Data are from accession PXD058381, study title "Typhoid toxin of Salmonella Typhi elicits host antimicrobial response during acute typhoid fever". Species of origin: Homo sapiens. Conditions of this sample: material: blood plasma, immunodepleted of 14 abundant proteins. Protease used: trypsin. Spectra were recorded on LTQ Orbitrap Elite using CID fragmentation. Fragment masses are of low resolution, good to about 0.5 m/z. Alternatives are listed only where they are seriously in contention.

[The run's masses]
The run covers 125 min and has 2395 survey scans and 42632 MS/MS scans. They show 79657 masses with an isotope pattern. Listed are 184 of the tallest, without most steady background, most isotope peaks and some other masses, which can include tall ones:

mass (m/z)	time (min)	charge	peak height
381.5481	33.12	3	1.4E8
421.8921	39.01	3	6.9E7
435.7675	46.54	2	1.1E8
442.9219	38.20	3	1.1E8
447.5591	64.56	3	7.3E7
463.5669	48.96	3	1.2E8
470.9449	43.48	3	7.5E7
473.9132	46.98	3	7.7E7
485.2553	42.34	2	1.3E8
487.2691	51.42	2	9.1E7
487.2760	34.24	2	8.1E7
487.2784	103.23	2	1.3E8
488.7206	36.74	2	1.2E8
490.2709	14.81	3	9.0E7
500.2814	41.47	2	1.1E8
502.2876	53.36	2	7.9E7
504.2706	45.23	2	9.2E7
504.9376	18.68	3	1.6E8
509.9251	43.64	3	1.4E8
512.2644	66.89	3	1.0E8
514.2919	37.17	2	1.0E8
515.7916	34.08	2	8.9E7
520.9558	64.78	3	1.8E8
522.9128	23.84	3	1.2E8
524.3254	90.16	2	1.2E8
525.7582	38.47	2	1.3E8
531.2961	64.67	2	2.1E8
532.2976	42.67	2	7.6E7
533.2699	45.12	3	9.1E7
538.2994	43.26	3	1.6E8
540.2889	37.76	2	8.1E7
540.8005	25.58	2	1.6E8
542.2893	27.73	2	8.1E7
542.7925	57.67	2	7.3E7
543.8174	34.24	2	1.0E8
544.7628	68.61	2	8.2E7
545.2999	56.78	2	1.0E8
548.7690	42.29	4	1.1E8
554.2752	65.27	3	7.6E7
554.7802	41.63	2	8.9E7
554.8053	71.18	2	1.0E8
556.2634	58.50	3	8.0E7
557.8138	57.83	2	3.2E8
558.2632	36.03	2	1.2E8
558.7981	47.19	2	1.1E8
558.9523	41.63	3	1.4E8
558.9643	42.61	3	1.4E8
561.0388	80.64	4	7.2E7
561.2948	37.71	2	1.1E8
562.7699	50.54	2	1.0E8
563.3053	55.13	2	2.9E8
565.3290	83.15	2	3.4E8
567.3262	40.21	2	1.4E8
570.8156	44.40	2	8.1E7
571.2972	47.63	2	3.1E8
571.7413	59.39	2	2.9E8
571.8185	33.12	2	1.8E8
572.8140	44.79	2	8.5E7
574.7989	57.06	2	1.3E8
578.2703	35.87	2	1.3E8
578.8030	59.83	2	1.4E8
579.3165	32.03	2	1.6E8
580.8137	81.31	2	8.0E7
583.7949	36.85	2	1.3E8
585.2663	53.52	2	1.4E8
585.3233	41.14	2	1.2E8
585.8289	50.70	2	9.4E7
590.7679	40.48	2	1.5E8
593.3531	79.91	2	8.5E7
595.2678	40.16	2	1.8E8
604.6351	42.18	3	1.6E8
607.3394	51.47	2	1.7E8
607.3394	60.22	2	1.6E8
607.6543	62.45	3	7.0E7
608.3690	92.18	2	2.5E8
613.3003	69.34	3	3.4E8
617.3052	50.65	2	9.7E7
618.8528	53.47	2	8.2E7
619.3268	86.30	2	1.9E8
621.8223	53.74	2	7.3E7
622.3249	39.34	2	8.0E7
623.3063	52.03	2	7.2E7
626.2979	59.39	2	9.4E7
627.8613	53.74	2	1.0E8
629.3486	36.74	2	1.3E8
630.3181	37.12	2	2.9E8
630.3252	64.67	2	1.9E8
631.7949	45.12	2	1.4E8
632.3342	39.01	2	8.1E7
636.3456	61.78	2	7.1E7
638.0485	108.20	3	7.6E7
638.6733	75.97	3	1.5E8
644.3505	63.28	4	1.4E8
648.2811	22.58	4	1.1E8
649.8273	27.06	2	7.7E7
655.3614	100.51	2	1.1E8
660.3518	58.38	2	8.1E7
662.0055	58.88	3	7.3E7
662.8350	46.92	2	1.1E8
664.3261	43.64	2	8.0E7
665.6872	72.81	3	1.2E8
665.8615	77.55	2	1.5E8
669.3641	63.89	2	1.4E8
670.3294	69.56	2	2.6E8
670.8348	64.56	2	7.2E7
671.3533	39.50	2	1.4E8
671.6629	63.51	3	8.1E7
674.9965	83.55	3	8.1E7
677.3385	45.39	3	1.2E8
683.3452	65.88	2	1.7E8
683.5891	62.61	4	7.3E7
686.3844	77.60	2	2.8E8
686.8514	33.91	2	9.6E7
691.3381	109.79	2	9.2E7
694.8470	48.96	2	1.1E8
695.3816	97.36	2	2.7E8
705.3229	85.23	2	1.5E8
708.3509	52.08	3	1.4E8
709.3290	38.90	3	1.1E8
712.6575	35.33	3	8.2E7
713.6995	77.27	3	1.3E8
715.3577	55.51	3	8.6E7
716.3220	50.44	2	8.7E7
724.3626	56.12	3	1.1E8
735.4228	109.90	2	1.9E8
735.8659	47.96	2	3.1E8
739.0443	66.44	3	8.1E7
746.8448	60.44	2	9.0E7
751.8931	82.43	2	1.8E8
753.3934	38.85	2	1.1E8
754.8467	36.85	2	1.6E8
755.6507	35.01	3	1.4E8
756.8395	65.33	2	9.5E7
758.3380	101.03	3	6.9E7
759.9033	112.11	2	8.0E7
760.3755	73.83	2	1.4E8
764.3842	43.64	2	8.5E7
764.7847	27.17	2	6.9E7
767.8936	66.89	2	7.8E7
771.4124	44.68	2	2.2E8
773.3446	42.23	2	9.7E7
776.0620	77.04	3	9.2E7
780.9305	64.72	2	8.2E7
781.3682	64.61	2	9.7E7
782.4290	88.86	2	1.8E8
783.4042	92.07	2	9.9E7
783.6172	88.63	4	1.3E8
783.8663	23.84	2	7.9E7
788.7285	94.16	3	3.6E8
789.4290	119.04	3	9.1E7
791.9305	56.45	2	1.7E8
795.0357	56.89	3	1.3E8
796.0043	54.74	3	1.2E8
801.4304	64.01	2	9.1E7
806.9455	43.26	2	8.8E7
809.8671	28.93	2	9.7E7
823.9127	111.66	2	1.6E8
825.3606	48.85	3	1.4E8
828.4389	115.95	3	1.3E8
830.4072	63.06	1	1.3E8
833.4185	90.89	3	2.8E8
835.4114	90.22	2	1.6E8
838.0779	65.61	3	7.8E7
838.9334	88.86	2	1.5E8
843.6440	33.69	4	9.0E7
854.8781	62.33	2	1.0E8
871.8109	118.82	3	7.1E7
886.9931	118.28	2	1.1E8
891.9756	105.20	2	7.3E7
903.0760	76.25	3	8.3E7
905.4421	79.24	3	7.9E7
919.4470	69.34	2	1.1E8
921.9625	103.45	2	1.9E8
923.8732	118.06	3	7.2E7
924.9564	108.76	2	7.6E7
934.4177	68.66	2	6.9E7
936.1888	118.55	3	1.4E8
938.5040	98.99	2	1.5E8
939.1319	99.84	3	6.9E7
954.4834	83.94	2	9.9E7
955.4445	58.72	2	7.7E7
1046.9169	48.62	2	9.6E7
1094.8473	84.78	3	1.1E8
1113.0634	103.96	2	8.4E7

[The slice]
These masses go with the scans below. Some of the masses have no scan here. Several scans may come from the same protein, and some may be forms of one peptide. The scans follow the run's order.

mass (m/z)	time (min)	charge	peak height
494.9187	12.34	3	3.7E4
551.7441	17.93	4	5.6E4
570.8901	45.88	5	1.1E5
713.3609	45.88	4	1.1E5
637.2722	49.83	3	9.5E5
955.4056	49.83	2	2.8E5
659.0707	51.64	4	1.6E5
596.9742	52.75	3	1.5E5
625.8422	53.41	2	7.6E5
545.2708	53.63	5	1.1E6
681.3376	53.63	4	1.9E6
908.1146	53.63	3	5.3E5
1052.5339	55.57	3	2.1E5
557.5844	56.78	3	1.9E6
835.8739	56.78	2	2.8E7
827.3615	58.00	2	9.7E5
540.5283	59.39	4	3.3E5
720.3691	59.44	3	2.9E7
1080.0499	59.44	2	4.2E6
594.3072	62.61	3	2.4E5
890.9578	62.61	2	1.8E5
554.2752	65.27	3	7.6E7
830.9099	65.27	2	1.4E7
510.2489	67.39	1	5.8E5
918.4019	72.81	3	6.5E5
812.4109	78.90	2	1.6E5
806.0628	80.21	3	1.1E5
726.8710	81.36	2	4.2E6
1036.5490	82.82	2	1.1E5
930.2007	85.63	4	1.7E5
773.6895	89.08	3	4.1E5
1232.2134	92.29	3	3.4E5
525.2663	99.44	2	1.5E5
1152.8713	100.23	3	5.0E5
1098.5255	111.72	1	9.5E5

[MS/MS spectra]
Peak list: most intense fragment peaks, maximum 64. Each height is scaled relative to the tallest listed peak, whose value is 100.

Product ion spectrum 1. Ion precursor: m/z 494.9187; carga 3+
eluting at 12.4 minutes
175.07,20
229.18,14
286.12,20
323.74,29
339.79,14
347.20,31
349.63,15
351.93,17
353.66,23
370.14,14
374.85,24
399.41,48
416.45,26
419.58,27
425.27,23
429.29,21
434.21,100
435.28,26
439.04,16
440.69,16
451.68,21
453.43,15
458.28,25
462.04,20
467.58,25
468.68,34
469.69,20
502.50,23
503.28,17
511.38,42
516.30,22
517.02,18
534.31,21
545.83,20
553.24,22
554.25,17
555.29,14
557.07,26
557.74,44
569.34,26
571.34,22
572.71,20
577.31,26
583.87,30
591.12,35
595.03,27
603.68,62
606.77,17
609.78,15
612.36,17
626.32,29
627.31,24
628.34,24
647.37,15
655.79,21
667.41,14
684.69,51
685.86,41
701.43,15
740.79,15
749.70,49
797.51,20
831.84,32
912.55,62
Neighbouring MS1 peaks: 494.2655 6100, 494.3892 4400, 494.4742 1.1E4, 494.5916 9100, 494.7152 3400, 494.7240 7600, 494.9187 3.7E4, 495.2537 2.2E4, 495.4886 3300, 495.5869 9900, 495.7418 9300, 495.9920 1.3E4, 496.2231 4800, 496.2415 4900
Peaks accounted for: 175.07: y1; 347.20: y3; 434.21: y4; 571.34: y5; 429.29: y8^2+; 626.32: b5; 797.51: b7; 912.55: b8; 553.24: y5-H2O; 399.41: b7^2+ or b3; 435.28: y4 13C
Peptide: (+27.99)-TLRVQGNDHSATR - moderate; alternatively T(+27.99)LRVQGNDHSATR - very low
These differ only in where the modification sits.

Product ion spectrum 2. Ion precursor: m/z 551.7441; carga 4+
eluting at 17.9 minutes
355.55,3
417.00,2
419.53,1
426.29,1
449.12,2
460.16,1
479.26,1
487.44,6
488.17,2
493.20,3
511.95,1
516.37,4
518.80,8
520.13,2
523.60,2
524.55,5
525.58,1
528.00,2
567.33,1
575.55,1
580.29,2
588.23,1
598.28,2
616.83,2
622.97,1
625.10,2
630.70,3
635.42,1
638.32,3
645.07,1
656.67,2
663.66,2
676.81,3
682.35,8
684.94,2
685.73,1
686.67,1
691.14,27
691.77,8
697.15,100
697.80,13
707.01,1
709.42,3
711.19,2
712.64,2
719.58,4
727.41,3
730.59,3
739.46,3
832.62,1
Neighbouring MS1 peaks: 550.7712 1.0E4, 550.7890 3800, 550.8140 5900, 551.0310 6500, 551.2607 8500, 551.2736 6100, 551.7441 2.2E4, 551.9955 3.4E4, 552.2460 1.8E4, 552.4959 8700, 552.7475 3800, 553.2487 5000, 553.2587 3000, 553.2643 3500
Peaks accounted for: no ion series assigned
Peptide: unidentified

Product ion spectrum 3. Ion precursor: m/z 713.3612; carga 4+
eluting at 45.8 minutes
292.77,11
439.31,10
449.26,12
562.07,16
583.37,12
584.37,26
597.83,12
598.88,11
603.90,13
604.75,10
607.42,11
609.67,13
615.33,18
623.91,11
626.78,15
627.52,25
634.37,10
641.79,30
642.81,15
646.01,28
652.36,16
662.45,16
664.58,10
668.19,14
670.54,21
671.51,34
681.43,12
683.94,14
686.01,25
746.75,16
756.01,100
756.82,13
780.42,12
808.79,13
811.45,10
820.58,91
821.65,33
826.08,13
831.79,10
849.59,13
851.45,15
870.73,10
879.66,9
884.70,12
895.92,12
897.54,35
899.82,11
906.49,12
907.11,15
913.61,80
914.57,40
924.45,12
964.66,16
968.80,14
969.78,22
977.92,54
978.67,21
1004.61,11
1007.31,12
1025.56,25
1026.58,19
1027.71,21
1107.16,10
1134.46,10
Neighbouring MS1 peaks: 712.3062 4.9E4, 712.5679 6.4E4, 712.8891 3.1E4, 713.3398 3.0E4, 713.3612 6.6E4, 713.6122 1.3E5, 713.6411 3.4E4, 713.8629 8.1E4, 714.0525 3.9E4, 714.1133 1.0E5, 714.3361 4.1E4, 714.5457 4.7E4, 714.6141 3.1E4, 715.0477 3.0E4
Peaks accounted for: 584.37: y5; 562.07: y9^2+; 756.01: y12^2+; 820.58: y13^2+; 913.61: y14^2+; 977.92: y15^2+; 897.54: b8; 449.26: b8^2+; 1025.56: b9; 1134.46: b18^2+; 1026.58: b9 13C
Peptide: EIRPNSTVQWEEVC(+57.02)RPWVSGHRK - high

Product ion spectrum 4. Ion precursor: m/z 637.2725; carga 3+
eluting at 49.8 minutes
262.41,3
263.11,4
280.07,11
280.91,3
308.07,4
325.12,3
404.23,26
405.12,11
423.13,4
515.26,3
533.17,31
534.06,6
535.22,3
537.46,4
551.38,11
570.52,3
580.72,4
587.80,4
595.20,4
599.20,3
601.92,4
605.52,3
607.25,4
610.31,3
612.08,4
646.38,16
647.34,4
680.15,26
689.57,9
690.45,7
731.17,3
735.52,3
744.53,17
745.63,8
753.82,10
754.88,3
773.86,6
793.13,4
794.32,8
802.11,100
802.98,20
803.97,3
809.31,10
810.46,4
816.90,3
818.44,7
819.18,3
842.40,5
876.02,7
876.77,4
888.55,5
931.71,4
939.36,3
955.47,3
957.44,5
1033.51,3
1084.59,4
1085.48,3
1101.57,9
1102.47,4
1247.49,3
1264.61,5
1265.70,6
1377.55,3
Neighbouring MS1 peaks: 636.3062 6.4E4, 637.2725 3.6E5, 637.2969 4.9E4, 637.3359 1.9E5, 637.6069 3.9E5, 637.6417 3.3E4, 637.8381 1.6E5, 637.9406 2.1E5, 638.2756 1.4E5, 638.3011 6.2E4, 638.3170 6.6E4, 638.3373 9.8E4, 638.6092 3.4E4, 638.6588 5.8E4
Peaks accounted for: 404.23: y4; 533.17: y5; 646.38: y6; 680.15: y11^2+; 744.53: y12^2+; 802.11: y13^2+; 308.07: b2; 423.13: b3; 1264.61: b9; 1377.55: b10; 689.57: b10^2+; 753.82: b11^2+; 515.26: y5-H2O; 280.07: a2; 551.38: b8^2+ or y9^2+; 809.31: b6 or y7; 1101.57: y9 or b8; 534.06: y5 13C; 647.34: y6 13C
Peptide: C(+57.02)FDETRYEYLEGGDR - very high

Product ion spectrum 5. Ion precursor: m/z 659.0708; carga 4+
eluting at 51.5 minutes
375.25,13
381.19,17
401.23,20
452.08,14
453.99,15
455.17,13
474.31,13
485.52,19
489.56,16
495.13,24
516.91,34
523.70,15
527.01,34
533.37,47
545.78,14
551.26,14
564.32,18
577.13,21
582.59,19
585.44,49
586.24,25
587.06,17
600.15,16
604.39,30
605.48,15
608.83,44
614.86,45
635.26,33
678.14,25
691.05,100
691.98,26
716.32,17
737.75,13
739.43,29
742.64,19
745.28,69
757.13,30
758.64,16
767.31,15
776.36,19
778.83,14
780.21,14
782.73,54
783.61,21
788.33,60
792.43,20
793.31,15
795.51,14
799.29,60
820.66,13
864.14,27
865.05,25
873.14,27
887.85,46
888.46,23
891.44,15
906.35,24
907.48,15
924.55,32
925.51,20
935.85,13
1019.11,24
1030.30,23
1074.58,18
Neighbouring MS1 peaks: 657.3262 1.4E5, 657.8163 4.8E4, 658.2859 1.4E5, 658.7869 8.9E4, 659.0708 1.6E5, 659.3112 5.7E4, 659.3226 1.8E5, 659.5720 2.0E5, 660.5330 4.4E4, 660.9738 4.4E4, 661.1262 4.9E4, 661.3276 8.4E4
Peaks accounted for: 401.23: y3; 564.32: y4; 678.14: y5; 792.43: y6; 906.35: y7; 516.91: b8^2+; 585.44: b9^2+; 635.26: b10^2+; 799.29: b13^2+; 533.37: b13^3+; 614.86: b15^3+; 691.05: b17^3+ or b11^2+; 745.28: b18^3+ or y18^3+; 788.33: y19^3+ or b19^3+; 907.48: y7 13C
Peptide: RDQTIRFDHVITNMNNNYEPR - very high

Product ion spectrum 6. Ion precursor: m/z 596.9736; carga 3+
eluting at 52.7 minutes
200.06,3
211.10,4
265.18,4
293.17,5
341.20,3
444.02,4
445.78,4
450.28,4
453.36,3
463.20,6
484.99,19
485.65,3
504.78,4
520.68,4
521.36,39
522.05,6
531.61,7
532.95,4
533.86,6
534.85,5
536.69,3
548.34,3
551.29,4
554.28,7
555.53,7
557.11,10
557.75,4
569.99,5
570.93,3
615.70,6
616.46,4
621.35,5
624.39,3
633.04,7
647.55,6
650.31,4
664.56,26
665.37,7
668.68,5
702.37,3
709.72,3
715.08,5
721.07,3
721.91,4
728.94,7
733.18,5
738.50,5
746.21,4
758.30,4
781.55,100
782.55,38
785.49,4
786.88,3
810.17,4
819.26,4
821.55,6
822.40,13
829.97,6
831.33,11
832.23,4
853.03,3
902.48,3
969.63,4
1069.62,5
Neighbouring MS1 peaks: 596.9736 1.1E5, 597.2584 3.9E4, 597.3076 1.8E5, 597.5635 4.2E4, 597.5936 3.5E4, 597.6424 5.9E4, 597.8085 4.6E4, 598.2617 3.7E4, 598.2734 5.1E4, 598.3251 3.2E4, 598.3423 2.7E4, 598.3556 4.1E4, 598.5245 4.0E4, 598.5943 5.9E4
Peaks accounted for: 557.11: y5; 781.55: y13^2+; 521.36: y13^3+; 831.33: y14^2+; 1069.62: b9; 721.07: b12^2+; 702.37: y6-H2O; 484.99: y8^2+ or b8^2+; 822.40: y14-H2O^2+ or y14-NH3^2+
Peptide: KVPGLYYFTYHASSR - very high

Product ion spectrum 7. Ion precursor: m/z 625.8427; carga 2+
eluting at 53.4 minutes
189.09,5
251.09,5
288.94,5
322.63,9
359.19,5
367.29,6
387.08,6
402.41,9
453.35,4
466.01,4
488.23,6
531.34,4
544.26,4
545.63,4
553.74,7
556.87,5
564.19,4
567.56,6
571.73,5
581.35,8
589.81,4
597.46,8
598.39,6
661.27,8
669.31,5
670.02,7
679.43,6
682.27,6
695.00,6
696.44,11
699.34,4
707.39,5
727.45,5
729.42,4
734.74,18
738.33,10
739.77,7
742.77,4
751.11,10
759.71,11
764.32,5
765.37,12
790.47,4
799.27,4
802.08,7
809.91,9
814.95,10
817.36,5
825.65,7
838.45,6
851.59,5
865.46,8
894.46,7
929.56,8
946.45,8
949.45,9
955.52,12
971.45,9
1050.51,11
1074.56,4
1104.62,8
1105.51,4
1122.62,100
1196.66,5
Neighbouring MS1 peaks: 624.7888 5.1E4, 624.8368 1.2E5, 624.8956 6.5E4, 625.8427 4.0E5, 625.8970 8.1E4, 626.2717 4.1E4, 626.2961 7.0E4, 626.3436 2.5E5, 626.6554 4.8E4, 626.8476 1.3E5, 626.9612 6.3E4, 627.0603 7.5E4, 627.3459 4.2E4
Peaks accounted for: no ion series assigned
Peptide: no confident match

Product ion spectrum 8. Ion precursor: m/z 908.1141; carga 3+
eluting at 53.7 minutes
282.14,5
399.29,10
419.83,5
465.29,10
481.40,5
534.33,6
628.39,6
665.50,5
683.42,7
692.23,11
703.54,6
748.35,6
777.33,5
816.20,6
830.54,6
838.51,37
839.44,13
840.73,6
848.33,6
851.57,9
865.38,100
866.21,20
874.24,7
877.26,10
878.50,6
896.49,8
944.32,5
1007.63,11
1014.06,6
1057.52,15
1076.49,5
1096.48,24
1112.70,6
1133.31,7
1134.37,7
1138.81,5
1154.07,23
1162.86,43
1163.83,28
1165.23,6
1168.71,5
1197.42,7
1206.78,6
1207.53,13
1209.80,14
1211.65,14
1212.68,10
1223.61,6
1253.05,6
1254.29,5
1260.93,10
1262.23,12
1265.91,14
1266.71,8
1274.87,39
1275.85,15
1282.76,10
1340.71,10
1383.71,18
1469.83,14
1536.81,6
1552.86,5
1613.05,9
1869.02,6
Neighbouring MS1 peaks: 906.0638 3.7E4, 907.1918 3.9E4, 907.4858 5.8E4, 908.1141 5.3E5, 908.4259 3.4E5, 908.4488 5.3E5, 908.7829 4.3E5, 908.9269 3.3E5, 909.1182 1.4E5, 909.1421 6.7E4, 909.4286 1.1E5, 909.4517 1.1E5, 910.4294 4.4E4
Peaks accounted for: 838.51: y7; 419.83: y7^2+; 692.23: y11^2+; 1162.86: y19^2+; 399.29: b3; 1211.65: b10; 1340.71: b11; 1469.83: b12; 1274.87: b21^2+; 1007.63: b9-H2O; 1168.71: b19-H2O^2+; 1265.91: b21-H2O^2+; 865.38: y21^3+ or b14^2+; 839.44: y7 13C; 1212.68: b10 13C
Peptide: EIRPNSTVQWEEVC(+57.02)RPWVSGHR - high

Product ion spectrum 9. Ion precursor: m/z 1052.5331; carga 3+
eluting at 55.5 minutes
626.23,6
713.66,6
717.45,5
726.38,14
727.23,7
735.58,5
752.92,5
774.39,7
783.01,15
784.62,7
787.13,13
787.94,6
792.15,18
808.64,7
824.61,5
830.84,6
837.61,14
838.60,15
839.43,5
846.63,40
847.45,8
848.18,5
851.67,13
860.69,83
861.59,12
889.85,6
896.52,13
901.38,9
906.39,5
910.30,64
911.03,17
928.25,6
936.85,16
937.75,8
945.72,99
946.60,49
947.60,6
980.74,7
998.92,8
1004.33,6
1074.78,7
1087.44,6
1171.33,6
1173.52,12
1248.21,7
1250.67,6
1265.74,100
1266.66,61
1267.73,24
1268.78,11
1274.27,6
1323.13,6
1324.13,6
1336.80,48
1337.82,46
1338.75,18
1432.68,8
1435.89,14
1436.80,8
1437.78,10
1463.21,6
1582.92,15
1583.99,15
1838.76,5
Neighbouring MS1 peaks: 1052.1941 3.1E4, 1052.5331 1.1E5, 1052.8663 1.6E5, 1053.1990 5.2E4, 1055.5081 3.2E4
Peaks accounted for: 1265.74: y12; 1336.80: y13; 1435.89: y14; 787.13: y15^2+; 735.58: b13^2+; 1582.92: b14; 792.15: b14^2+; 860.69: b15^2+; 910.30: b16^2+; 945.72: b17^2+; 1250.67: b11-NH3; 783.01: b14-H2O^2+; 851.67: b15-H2O^2+; 936.85: b17-H2O^2+; 901.38: b16-H2O^2+ or b16-NH3^2+; 1266.66: y12 13C; 1337.82: y13 13C; 1436.80: y14 13C; 1583.99: b14 13C
Peptide: FLQEQGHRAEATTLHVAPQGTAMAVSTFR as its M+1 isotope - moderate

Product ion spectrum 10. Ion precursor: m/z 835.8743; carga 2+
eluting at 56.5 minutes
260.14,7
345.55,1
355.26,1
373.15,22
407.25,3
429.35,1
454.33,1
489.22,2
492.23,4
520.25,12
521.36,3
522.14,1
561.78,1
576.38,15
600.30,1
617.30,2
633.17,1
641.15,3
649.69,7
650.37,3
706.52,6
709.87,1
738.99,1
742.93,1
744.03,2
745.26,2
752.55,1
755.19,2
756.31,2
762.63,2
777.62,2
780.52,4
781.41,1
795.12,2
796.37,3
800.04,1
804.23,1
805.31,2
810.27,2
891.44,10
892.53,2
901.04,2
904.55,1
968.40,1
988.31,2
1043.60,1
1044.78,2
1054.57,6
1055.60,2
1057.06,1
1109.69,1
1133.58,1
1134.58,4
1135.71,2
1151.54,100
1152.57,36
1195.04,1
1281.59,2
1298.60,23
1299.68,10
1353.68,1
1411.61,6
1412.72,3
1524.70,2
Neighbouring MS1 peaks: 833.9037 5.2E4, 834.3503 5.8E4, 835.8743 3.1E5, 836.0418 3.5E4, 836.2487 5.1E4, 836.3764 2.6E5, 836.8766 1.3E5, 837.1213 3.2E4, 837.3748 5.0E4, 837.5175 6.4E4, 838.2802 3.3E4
Peaks accounted for: 489.22: y5; 891.44: y9; 1151.54: y11; 576.38: y11^2+; 1298.60: y12; 649.69: y12^2+; 1411.61: y13; 706.52: y13^2+; 260.14: b2; 373.15: b3; 520.25: b4; 780.52: b6; 1524.70: b14; 1134.58: y11-NH3; 492.23: a4; 521.36: b4 13C; 781.41: b6 13C; 892.53: y9 13C; 1135.71: y11-NH3 13C; 1152.57: y11 13C; 1299.68: y12 13C; 1412.72: y13 13C
Peptide: C(+57.02)VLFPYGGC(+57.02)QGNGNK - very high

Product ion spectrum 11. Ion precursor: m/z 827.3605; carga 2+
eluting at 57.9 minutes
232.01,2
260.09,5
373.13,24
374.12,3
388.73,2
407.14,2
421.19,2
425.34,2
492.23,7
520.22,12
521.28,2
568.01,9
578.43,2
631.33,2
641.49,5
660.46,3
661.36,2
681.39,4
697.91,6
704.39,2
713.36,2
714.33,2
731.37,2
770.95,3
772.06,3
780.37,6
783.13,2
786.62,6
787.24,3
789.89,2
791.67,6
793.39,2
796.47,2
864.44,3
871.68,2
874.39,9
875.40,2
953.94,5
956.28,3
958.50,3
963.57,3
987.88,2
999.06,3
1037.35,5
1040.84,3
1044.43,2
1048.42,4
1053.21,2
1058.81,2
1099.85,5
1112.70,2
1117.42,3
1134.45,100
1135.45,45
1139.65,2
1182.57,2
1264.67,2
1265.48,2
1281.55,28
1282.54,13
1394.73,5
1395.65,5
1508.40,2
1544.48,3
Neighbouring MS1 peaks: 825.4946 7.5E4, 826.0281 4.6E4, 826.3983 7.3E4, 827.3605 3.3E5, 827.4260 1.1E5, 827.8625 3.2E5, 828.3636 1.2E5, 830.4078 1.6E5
Peaks accounted for: 874.39: y9; 1037.35: y10; 1134.45: y11; 568.01: y11^2+; 1281.55: y12; 641.49: y12^2+; 1394.73: y13; 697.91: y13^2+; 260.09: b2; 373.13: b3; 520.22: b4; 780.37: b6; 1182.57: b10; 1117.42: y11-NH3; 492.23: a4; 374.12: b3 13C; 521.28: b4 13C; 875.40: y9 13C; 1135.45: y11 13C; 1282.54: y12 13C; 1395.65: y13 13C
Peptide: C(+57.02)VLFPYGGC(+57.02)QGNGN(-17.03)K - very low; alternatively C(+57.02)VLFPYGGC(+57.02)QGN(-17.03)GNK - very low
These differ only in where the modification sits.

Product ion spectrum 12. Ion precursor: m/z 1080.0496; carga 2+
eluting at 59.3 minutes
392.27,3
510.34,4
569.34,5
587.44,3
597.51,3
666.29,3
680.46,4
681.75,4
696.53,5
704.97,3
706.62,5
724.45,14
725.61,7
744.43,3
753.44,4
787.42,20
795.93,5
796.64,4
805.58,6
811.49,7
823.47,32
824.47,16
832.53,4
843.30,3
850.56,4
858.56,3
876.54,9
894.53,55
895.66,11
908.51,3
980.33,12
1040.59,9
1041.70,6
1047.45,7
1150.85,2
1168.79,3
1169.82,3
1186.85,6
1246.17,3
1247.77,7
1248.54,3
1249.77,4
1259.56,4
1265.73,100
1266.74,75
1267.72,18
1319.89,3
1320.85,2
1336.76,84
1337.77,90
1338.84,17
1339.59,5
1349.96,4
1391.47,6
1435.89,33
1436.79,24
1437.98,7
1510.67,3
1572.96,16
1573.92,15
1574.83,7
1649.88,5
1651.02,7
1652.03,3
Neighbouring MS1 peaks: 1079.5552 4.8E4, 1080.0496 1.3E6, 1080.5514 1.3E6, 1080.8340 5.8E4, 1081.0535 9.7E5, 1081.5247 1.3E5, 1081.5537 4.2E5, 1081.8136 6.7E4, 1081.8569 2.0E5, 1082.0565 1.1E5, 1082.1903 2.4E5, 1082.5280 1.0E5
Peaks accounted for: 510.34: y4; 680.46: y6; 811.49: y7; 1040.59: y10; 1168.79: y11; 1265.73: y12; 1336.76: y13; 1435.89: y14; 1572.96: y15; 980.33: y19^2+; 587.44: b6; 724.45: b7; 823.47: b8; 894.53: b9; 1649.88: b17; 1247.77: y12-H2O; 569.34: b6-H2O; 805.58: b8-H2O; 876.54: b9-H2O; 696.53: a7; 1249.77: a13; 725.61: b7 13C; 824.47: b8 13C; 895.66: b9 13C; 1041.70: y10 13C; 1169.82: y11 13C; 1266.74: y12 13C; 1436.79: y14 13C; 1573.92: y15 13C
Peptide: AEATTLHVAPQGTAMAVSTFR - very high

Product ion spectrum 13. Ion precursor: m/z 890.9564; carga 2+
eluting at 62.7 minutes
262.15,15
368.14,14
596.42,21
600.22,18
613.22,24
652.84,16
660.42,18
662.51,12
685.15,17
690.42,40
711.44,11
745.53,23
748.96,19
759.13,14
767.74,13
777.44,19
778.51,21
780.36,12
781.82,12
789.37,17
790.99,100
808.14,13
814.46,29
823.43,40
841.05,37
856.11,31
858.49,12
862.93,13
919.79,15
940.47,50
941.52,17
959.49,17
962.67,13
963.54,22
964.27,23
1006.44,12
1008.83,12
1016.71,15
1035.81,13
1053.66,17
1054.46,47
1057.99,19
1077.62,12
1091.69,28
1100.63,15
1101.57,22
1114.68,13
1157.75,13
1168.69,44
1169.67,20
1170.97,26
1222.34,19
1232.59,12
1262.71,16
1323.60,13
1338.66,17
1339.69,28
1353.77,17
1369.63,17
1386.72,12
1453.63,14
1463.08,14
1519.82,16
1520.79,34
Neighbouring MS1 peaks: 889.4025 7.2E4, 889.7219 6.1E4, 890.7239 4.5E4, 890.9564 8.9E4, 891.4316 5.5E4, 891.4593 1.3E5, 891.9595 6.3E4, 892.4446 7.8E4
Peaks accounted for: 262.15: y2; 690.42: y6; 777.44: y7; 940.47: y8; 1053.66: y9; 1168.69: y10; 1338.66: y12; 790.99: y14^2+; 613.22: b6; 1091.69: b10; 1519.82: b14; 596.42: b6-NH3; 711.44: b7-NH3; 823.43: b8-H2O; 1386.72: b13-H2O; 941.52: y8 13C; 1169.67: y10 13C
Peptide: AEKNGIDIYSLTVDSR - very high

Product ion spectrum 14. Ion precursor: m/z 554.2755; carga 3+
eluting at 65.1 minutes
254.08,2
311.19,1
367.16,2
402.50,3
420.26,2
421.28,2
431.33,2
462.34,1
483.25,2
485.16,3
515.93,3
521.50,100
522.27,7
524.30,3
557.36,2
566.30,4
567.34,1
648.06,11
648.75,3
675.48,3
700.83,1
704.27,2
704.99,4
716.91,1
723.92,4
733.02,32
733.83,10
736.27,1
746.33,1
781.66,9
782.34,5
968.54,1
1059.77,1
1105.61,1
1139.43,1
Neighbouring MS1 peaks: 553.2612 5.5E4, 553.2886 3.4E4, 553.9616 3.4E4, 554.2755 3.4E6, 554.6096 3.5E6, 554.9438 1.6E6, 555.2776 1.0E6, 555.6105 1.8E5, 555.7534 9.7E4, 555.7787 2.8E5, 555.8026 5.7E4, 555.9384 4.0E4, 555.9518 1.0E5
Compared with scan 6, this peptide measures about 128.09 Da lighter. Recurring here: that scan's y5, y13^2+ and y13^3+.
Peaks accounted for: 420.26: y4; 557.36: y5; 968.54: y8; 485.16: y8^2+; 566.30: y9^2+; 704.27: y11^2+; 733.02: y12^2+; 781.66: y13^2+; 521.50: y13^3+; 367.16: b4; 723.92: y12-H2O^2+; 675.48: b6-H2O; 648.06: y10^2+ or b11-H2O^2+
Peptide: VPGLYYFTYHASSR - very high

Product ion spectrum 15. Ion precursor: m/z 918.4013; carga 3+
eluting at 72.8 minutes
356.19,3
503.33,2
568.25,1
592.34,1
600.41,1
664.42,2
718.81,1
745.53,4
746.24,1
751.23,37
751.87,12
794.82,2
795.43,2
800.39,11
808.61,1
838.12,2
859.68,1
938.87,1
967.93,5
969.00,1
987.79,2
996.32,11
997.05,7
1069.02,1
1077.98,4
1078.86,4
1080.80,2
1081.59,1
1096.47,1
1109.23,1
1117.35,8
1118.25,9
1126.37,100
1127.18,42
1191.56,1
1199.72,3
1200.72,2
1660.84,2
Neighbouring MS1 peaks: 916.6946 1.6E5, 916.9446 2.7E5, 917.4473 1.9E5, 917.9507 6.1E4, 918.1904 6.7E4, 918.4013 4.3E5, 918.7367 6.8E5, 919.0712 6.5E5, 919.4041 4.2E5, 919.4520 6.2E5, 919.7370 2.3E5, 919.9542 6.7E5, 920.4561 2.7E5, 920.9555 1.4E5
Peaks accounted for: 1118.25: y8; 794.82: y13^2+; 996.32: y17^2+; 664.42: y17^3+; 1126.37: y19^2+; 751.23: y19^3+; 1199.72: y20^2+; 800.39: y20^3+; 838.12: y21^3+; 356.19: b3; 503.33: b4; 1117.35: y19-H2O^2+
Peptide: C(+39.99)VLFPYGGC(+57.02)QGNGNKFYSEKEC(+57.02)R - low

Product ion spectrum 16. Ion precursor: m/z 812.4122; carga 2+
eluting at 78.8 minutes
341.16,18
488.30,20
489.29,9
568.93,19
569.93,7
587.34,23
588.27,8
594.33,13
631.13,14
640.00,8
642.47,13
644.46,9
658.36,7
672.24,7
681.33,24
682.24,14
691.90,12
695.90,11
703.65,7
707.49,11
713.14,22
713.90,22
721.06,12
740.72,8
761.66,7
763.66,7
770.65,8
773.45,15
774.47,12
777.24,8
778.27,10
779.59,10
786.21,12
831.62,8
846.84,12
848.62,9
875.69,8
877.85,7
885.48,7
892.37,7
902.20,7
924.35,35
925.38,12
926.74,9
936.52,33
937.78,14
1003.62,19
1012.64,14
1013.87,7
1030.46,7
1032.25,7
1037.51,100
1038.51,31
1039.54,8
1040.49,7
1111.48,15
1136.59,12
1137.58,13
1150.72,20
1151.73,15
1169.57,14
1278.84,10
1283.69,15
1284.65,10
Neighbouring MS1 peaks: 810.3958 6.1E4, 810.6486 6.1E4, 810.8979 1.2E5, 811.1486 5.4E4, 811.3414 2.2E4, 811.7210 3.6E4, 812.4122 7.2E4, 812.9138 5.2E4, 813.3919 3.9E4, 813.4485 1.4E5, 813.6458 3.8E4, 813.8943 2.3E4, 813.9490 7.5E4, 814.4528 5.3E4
Peaks accounted for: 594.33: y6; 681.33: y7; 924.35: y9; 1037.51: y10; 1136.59: y11; 568.93: y11^2+; 1283.69: y12; 642.47: y12^2+; 691.90: y13^2+; 341.16: b3; 488.30: b4; 587.34: b5; 1030.46: b9; 1012.64: b9-H2O; 489.29: b4 13C; 588.27: b5 13C; 925.38: y9 13C; 1038.51: y10 13C; 1284.65: y12 13C
Peptide: (+27.99)-NVVFVIDKSGSMSGR - high

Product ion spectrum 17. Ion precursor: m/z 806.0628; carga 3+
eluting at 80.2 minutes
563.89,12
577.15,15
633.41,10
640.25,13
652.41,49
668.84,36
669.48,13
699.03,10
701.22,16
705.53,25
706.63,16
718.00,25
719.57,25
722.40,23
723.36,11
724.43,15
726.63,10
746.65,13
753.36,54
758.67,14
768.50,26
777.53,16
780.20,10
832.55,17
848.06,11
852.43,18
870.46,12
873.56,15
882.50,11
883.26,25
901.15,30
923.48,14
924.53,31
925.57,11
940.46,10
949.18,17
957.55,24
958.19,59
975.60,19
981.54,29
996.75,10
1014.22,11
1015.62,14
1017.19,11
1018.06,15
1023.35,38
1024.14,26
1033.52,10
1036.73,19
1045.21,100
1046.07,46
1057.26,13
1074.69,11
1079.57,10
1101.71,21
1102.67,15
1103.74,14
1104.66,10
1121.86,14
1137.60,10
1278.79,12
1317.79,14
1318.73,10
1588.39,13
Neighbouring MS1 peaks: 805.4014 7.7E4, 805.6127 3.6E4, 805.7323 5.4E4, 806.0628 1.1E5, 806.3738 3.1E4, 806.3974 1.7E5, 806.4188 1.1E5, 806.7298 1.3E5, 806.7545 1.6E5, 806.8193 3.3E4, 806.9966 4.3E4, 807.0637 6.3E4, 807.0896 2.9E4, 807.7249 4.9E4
Peaks accounted for: 652.41: y5; 753.36: y6; 852.43: y7; 981.54: y8; 1137.60: y10; 633.41: y11^2+; 746.65: y13^2+; 1018.06: y18^2+; 640.25: b12^2+; 668.84: b13^2+; 832.55: b16^2+; 883.26: b17^2+; 975.60: b19^2+; 1057.26: b20^2+; 1121.86: b21^2+
Peptide: QGPVN(+0.98)LLSDPEQGVEVTGQYER - low; alternatively QGPVNLLSDPEQ(+0.98)GVEVTGQYER - very low; alternatively Q(+0.98)GPVNLLSDPEQGVEVTGQYER - very low; alternatively QGPVNLLSDPEQGVEVTGQYER as its M+1 isotope - very low

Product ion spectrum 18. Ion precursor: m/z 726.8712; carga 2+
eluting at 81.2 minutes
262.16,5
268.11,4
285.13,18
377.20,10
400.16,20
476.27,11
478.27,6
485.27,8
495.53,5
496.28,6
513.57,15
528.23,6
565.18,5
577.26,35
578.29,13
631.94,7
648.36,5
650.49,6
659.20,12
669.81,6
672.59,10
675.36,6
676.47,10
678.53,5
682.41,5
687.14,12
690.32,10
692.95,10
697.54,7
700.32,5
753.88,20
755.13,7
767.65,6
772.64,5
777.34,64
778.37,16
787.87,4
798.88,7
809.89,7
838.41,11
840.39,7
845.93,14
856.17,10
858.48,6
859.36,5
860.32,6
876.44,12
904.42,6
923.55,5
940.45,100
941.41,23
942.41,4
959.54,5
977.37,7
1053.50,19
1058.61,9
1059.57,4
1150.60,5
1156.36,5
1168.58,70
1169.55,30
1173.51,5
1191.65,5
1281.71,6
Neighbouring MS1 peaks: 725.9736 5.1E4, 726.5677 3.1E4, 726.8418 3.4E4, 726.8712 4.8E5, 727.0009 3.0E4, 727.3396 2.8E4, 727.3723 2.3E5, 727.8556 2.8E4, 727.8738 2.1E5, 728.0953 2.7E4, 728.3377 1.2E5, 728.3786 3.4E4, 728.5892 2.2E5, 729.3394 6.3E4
Against scan 13, this peptide measures about 328.17 Da lighter. Recurring here: that scan's y2, y6, y7, y8, y9 and y10. Moved by the same mass: that scan's b6 to 285.13 (b3 here), b14 to 1191.65 (b11 here).
Peaks accounted for: 262.16: y2; 377.20: y3; 476.27: y4; 577.26: y5; 690.32: y6; 777.34: y7; 940.45: y8; 1053.50: y9; 1168.58: y10; 1281.71: y11; 669.81: y12^2+; 285.13: b3; 400.16: b4; 876.44: b8; 977.37: b9; 1191.65: b11; 1150.60: y10-H2O; 268.11: b3-NH3; 496.28: b5-NH3; 659.20: b6-NH3; 858.48: b8-H2O; 959.54: b9-H2O; 1058.61: b10-H2O; 1173.51: b11-H2O; 485.27: a5; 648.36: a6; 578.29: y5 13C; 778.37: y7 13C; 941.41: y8 13C; 1169.55: y10 13C
Peptide: NGIDIYSLTVDSR - very high

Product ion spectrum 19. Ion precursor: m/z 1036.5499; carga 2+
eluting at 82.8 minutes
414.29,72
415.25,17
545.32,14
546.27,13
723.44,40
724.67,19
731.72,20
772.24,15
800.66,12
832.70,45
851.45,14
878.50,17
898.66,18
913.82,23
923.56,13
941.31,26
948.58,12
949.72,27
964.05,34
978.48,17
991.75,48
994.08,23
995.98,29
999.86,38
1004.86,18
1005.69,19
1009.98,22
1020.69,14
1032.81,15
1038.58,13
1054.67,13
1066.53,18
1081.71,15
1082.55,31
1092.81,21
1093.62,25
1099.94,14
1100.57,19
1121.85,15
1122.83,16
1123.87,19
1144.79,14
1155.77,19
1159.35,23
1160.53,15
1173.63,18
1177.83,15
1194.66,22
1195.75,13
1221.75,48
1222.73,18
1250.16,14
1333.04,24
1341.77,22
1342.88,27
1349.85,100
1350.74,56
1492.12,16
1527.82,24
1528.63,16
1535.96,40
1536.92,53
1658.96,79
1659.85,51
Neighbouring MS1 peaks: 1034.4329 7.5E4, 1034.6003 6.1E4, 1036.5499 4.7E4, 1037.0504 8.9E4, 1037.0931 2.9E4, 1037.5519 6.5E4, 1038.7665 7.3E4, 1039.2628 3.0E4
Peaks accounted for: 414.29: y4; 545.32: y5; 878.50: y8; 991.75: y9; 1092.81: y10; 1221.75: y11; 1349.85: y12; 1535.96: y13; 832.70: y14^2+; 949.72: y16^2+; 723.44: b6; 851.45: b7; 1081.71: b9; 1194.66: b10; 1341.77: b11; 1527.82: b13; 1658.96: b14; 415.25: y4 13C; 1195.75: b10 13C; 1222.73: y11 13C; 1350.74: y12 13C; 1528.63: b13 13C; 1659.85: b14 13C
Peptide: SSAYKWKETLFSVMPGLK - very high

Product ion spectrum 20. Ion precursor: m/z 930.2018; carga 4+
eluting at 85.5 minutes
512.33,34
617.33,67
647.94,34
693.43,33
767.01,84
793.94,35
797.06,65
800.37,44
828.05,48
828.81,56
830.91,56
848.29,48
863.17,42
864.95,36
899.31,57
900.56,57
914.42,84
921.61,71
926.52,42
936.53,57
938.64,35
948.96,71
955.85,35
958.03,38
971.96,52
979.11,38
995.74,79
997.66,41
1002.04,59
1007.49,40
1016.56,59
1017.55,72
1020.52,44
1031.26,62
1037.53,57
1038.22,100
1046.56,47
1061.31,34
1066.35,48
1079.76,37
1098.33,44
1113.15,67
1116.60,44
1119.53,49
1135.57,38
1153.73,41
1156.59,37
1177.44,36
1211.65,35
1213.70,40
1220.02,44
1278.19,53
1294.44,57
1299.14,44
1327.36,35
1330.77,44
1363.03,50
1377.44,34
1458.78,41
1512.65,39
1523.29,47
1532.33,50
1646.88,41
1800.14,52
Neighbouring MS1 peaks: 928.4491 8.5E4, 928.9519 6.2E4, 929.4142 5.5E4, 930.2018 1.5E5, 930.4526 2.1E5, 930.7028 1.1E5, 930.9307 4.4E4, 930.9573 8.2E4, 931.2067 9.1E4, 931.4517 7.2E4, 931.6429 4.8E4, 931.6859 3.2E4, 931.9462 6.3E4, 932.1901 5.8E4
Peaks accounted for: no ion series assigned
Peptide: none found

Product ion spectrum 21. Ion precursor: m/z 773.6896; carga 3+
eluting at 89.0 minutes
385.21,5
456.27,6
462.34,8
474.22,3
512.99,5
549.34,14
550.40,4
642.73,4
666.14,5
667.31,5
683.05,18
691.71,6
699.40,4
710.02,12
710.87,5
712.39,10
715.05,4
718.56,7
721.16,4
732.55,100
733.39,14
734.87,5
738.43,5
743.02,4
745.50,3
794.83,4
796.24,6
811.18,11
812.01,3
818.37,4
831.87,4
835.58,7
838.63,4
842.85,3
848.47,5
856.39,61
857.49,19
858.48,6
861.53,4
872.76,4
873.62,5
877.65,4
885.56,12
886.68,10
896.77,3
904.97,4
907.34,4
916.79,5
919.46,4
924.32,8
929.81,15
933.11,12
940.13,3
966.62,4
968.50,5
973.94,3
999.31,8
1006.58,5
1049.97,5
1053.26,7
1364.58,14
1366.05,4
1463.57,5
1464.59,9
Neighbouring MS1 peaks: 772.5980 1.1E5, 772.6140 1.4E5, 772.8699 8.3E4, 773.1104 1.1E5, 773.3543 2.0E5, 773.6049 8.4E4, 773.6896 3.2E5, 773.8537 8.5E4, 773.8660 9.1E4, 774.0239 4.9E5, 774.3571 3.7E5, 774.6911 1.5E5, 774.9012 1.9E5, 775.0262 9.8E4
Peaks accounted for: 462.34: y4; 549.34: y5; 712.39: y6; 856.39: y8; 811.18: y15^2+; 385.21: b3; 456.27: b4; 699.40: b6; 1006.58: b9; 1364.58: b12; 683.05: b12^2+; 1463.57: b13; 732.55: b13^2+; 929.81: b17^2+; 738.43: b7-H2O; 550.40: y5 13C; 857.49: y8 13C
Peptide: C(+57.02)Q(-17.03)IAGWGHLDENVSGYSSSLR - moderate

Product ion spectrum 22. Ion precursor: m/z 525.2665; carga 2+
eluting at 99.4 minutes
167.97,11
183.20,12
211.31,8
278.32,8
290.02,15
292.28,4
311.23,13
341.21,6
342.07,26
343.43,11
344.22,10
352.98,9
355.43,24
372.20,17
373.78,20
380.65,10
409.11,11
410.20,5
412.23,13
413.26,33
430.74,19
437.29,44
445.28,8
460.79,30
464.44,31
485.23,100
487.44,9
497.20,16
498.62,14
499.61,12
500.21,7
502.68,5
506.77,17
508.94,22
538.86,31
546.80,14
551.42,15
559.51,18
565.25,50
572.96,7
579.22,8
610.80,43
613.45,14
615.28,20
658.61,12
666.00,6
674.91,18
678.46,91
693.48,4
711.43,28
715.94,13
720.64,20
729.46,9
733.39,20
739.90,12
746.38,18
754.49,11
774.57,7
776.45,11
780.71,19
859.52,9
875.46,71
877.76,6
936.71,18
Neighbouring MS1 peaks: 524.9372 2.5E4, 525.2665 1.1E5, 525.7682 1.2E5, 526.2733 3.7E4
Peaks accounted for: 437.29: y3; 565.25: y4; 678.46: y5; 372.20: b3; 485.23: b4; 613.45: b5; 875.46: b7; 774.57: y6-NH3; 711.43: b6-NH3
Peptide: (+27.99)-ETLLQDFR - moderate; alternatively ET(+27.99)LLQDFR - very low
These differ only in where the modification sits.

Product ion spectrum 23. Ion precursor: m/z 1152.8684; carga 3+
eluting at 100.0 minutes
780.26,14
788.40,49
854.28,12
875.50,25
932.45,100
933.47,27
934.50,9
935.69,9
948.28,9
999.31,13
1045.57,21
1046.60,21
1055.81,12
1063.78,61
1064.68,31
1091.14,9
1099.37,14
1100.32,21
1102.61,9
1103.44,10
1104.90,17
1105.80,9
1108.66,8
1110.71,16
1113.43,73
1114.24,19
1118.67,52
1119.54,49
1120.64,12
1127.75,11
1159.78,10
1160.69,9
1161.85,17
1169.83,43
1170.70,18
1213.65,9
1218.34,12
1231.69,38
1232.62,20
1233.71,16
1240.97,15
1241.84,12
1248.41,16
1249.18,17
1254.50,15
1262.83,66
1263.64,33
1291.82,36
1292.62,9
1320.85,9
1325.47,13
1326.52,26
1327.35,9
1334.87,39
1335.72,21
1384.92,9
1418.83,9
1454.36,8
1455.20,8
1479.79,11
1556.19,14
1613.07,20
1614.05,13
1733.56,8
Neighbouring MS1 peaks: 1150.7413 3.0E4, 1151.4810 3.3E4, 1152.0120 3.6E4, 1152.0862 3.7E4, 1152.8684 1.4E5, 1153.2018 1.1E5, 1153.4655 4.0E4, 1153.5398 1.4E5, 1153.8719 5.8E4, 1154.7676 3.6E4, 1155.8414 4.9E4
Peaks accounted for: 788.40: y8; 875.50: y9; 932.45: y10; 1118.67: y11; 1231.69: y12; 1045.57: b9; 1102.61: b10; 1063.78: b19^2+; 1113.43: b20^2+; 1169.83: b21^2+; 1262.83: b22^2+; 1334.87: b24^2+; 1418.83: b26^2+; 1454.36: b27^2+; 1613.07: b30^2+; 1213.65: y12-H2O; 780.26: b21^3+ or b15^2+; 933.47: y10 13C; 1232.62: y12 13C
Peptide: DTDRFSSHVGGTLGQFYQEVLWGSPAASDDGR as its M+1 isotope - low; alternatively DTDRFSSHVGGTLGQ(+0.98)FYQEVLWGSPAASDDGR - very low
Deamidation and a 13C precursor both add about 1 Da.

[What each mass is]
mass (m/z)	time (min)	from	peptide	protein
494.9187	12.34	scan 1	(+27.99)-TLRVQGNDHSATR (uncertain)	ITIH4, if the peptide is right
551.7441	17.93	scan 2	unknown	-
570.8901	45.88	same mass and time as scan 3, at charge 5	EIRPNSTVQWEEVC(+57.02)RPWVSGHRK	F13A1
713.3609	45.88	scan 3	EIRPNSTVQWEEVC(+57.02)RPWVSGHRK	F13A1
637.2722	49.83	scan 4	C(+57.02)FDETRYEYLEGGDR	HGFAC
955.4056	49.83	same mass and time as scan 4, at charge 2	C(+57.02)FDETRYEYLEGGDR	HGFAC
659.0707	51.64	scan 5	RDQTIRFDHVITNMNNNYEPR	C1QB
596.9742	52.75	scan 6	KVPGLYYFTYHASSR	C1QB
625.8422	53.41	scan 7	unknown	-
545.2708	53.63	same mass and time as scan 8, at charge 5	EIRPNSTVQWEEVC(+57.02)RPWVSGHR	F13A1
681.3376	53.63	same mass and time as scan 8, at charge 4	EIRPNSTVQWEEVC(+57.02)RPWVSGHR	F13A1
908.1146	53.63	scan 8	EIRPNSTVQWEEVC(+57.02)RPWVSGHR	F13A1
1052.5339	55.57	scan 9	FLQEQGHRAEATTLHVAPQGTAMAVSTFR as its M+1 isotope (uncertain)	C8G, if the peptide is right
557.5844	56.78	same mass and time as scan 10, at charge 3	C(+57.02)VLFPYGGC(+57.02)QGNGNK	AMBP
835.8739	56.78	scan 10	C(+57.02)VLFPYGGC(+57.02)QGNGNK	AMBP
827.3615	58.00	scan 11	C(+57.02)VLFPYGGC(+57.02)QGNGN(-17.03)K (only a guess)	AMBP, if the peptide is right
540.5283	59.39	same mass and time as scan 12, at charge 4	AEATTLHVAPQGTAMAVSTFR	C8G
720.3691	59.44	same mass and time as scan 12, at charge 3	AEATTLHVAPQGTAMAVSTFR	C8G
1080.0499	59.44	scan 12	AEATTLHVAPQGTAMAVSTFR	C8G
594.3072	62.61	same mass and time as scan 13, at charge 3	AEKNGIDIYSLTVDSR	ITIH4
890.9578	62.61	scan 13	AEKNGIDIYSLTVDSR	ITIH4
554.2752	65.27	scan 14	VPGLYYFTYHASSR	C1QB
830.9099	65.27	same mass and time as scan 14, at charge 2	VPGLYYFTYHASSR	C1QB
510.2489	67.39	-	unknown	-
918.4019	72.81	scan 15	C(+39.99)VLFPYGGC(+57.02)QGNGNKFYSEKEC(+57.02)R (only a guess)	AMBP, if the peptide is right
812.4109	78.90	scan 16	(+27.99)-NVVFVIDKSGSMSGR	ITIH4
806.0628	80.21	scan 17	QGPVN(+0.98)LLSDPEQGVEVTGQYER (modification uncertain)	ITIH4
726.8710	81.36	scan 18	NGIDIYSLTVDSR	ITIH4
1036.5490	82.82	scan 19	SSAYKWKETLFSVMPGLK	ITIH4
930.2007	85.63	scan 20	unknown	-
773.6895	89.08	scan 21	C(+57.02)Q(-17.03)IAGWGHLDENVSGYSSSLR (uncertain)	HGFAC, if the peptide is right
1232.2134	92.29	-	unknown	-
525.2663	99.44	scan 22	(+27.99)-ETLLQDFR (site uncertain)	AMBP
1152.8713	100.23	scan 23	DTDRFSSHVGGTLGQFYQEVLWGSPAASDDGR as its M+1 isotope (uncertain)	ITIH4, if the peptide is right
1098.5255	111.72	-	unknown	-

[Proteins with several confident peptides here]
- Scans 3 and 8: 2 peptides of Coagulation factor XIII A chain (F13A1, P00488). These scans cover residues 683-705 of its 732 residues.
- Scans 5, 6 and 14: 3 peptides of Complement C1q subcomponent subunit B (C1QB, P02746). These scans cover residues 136-156 and 163-177 of its 253 residues.
- Scans 10 and 22: 2 peptides of Protein AMBP (AMBP, P02760). These scans cover residues 159-166 and 312-326 of its 352 residues. Scans 11 and 15 may belong here too.
- Scans 13, 16, 17, 18 and 19: 5 peptides of Inter-alpha-trypsin inhibitor heavy chain H4 (ITIH4, Q14624). These scans cover residues 28-43, 274-288, 754-775 and 809-826 of its 930 residues. Scans 1 and 23 may belong here too.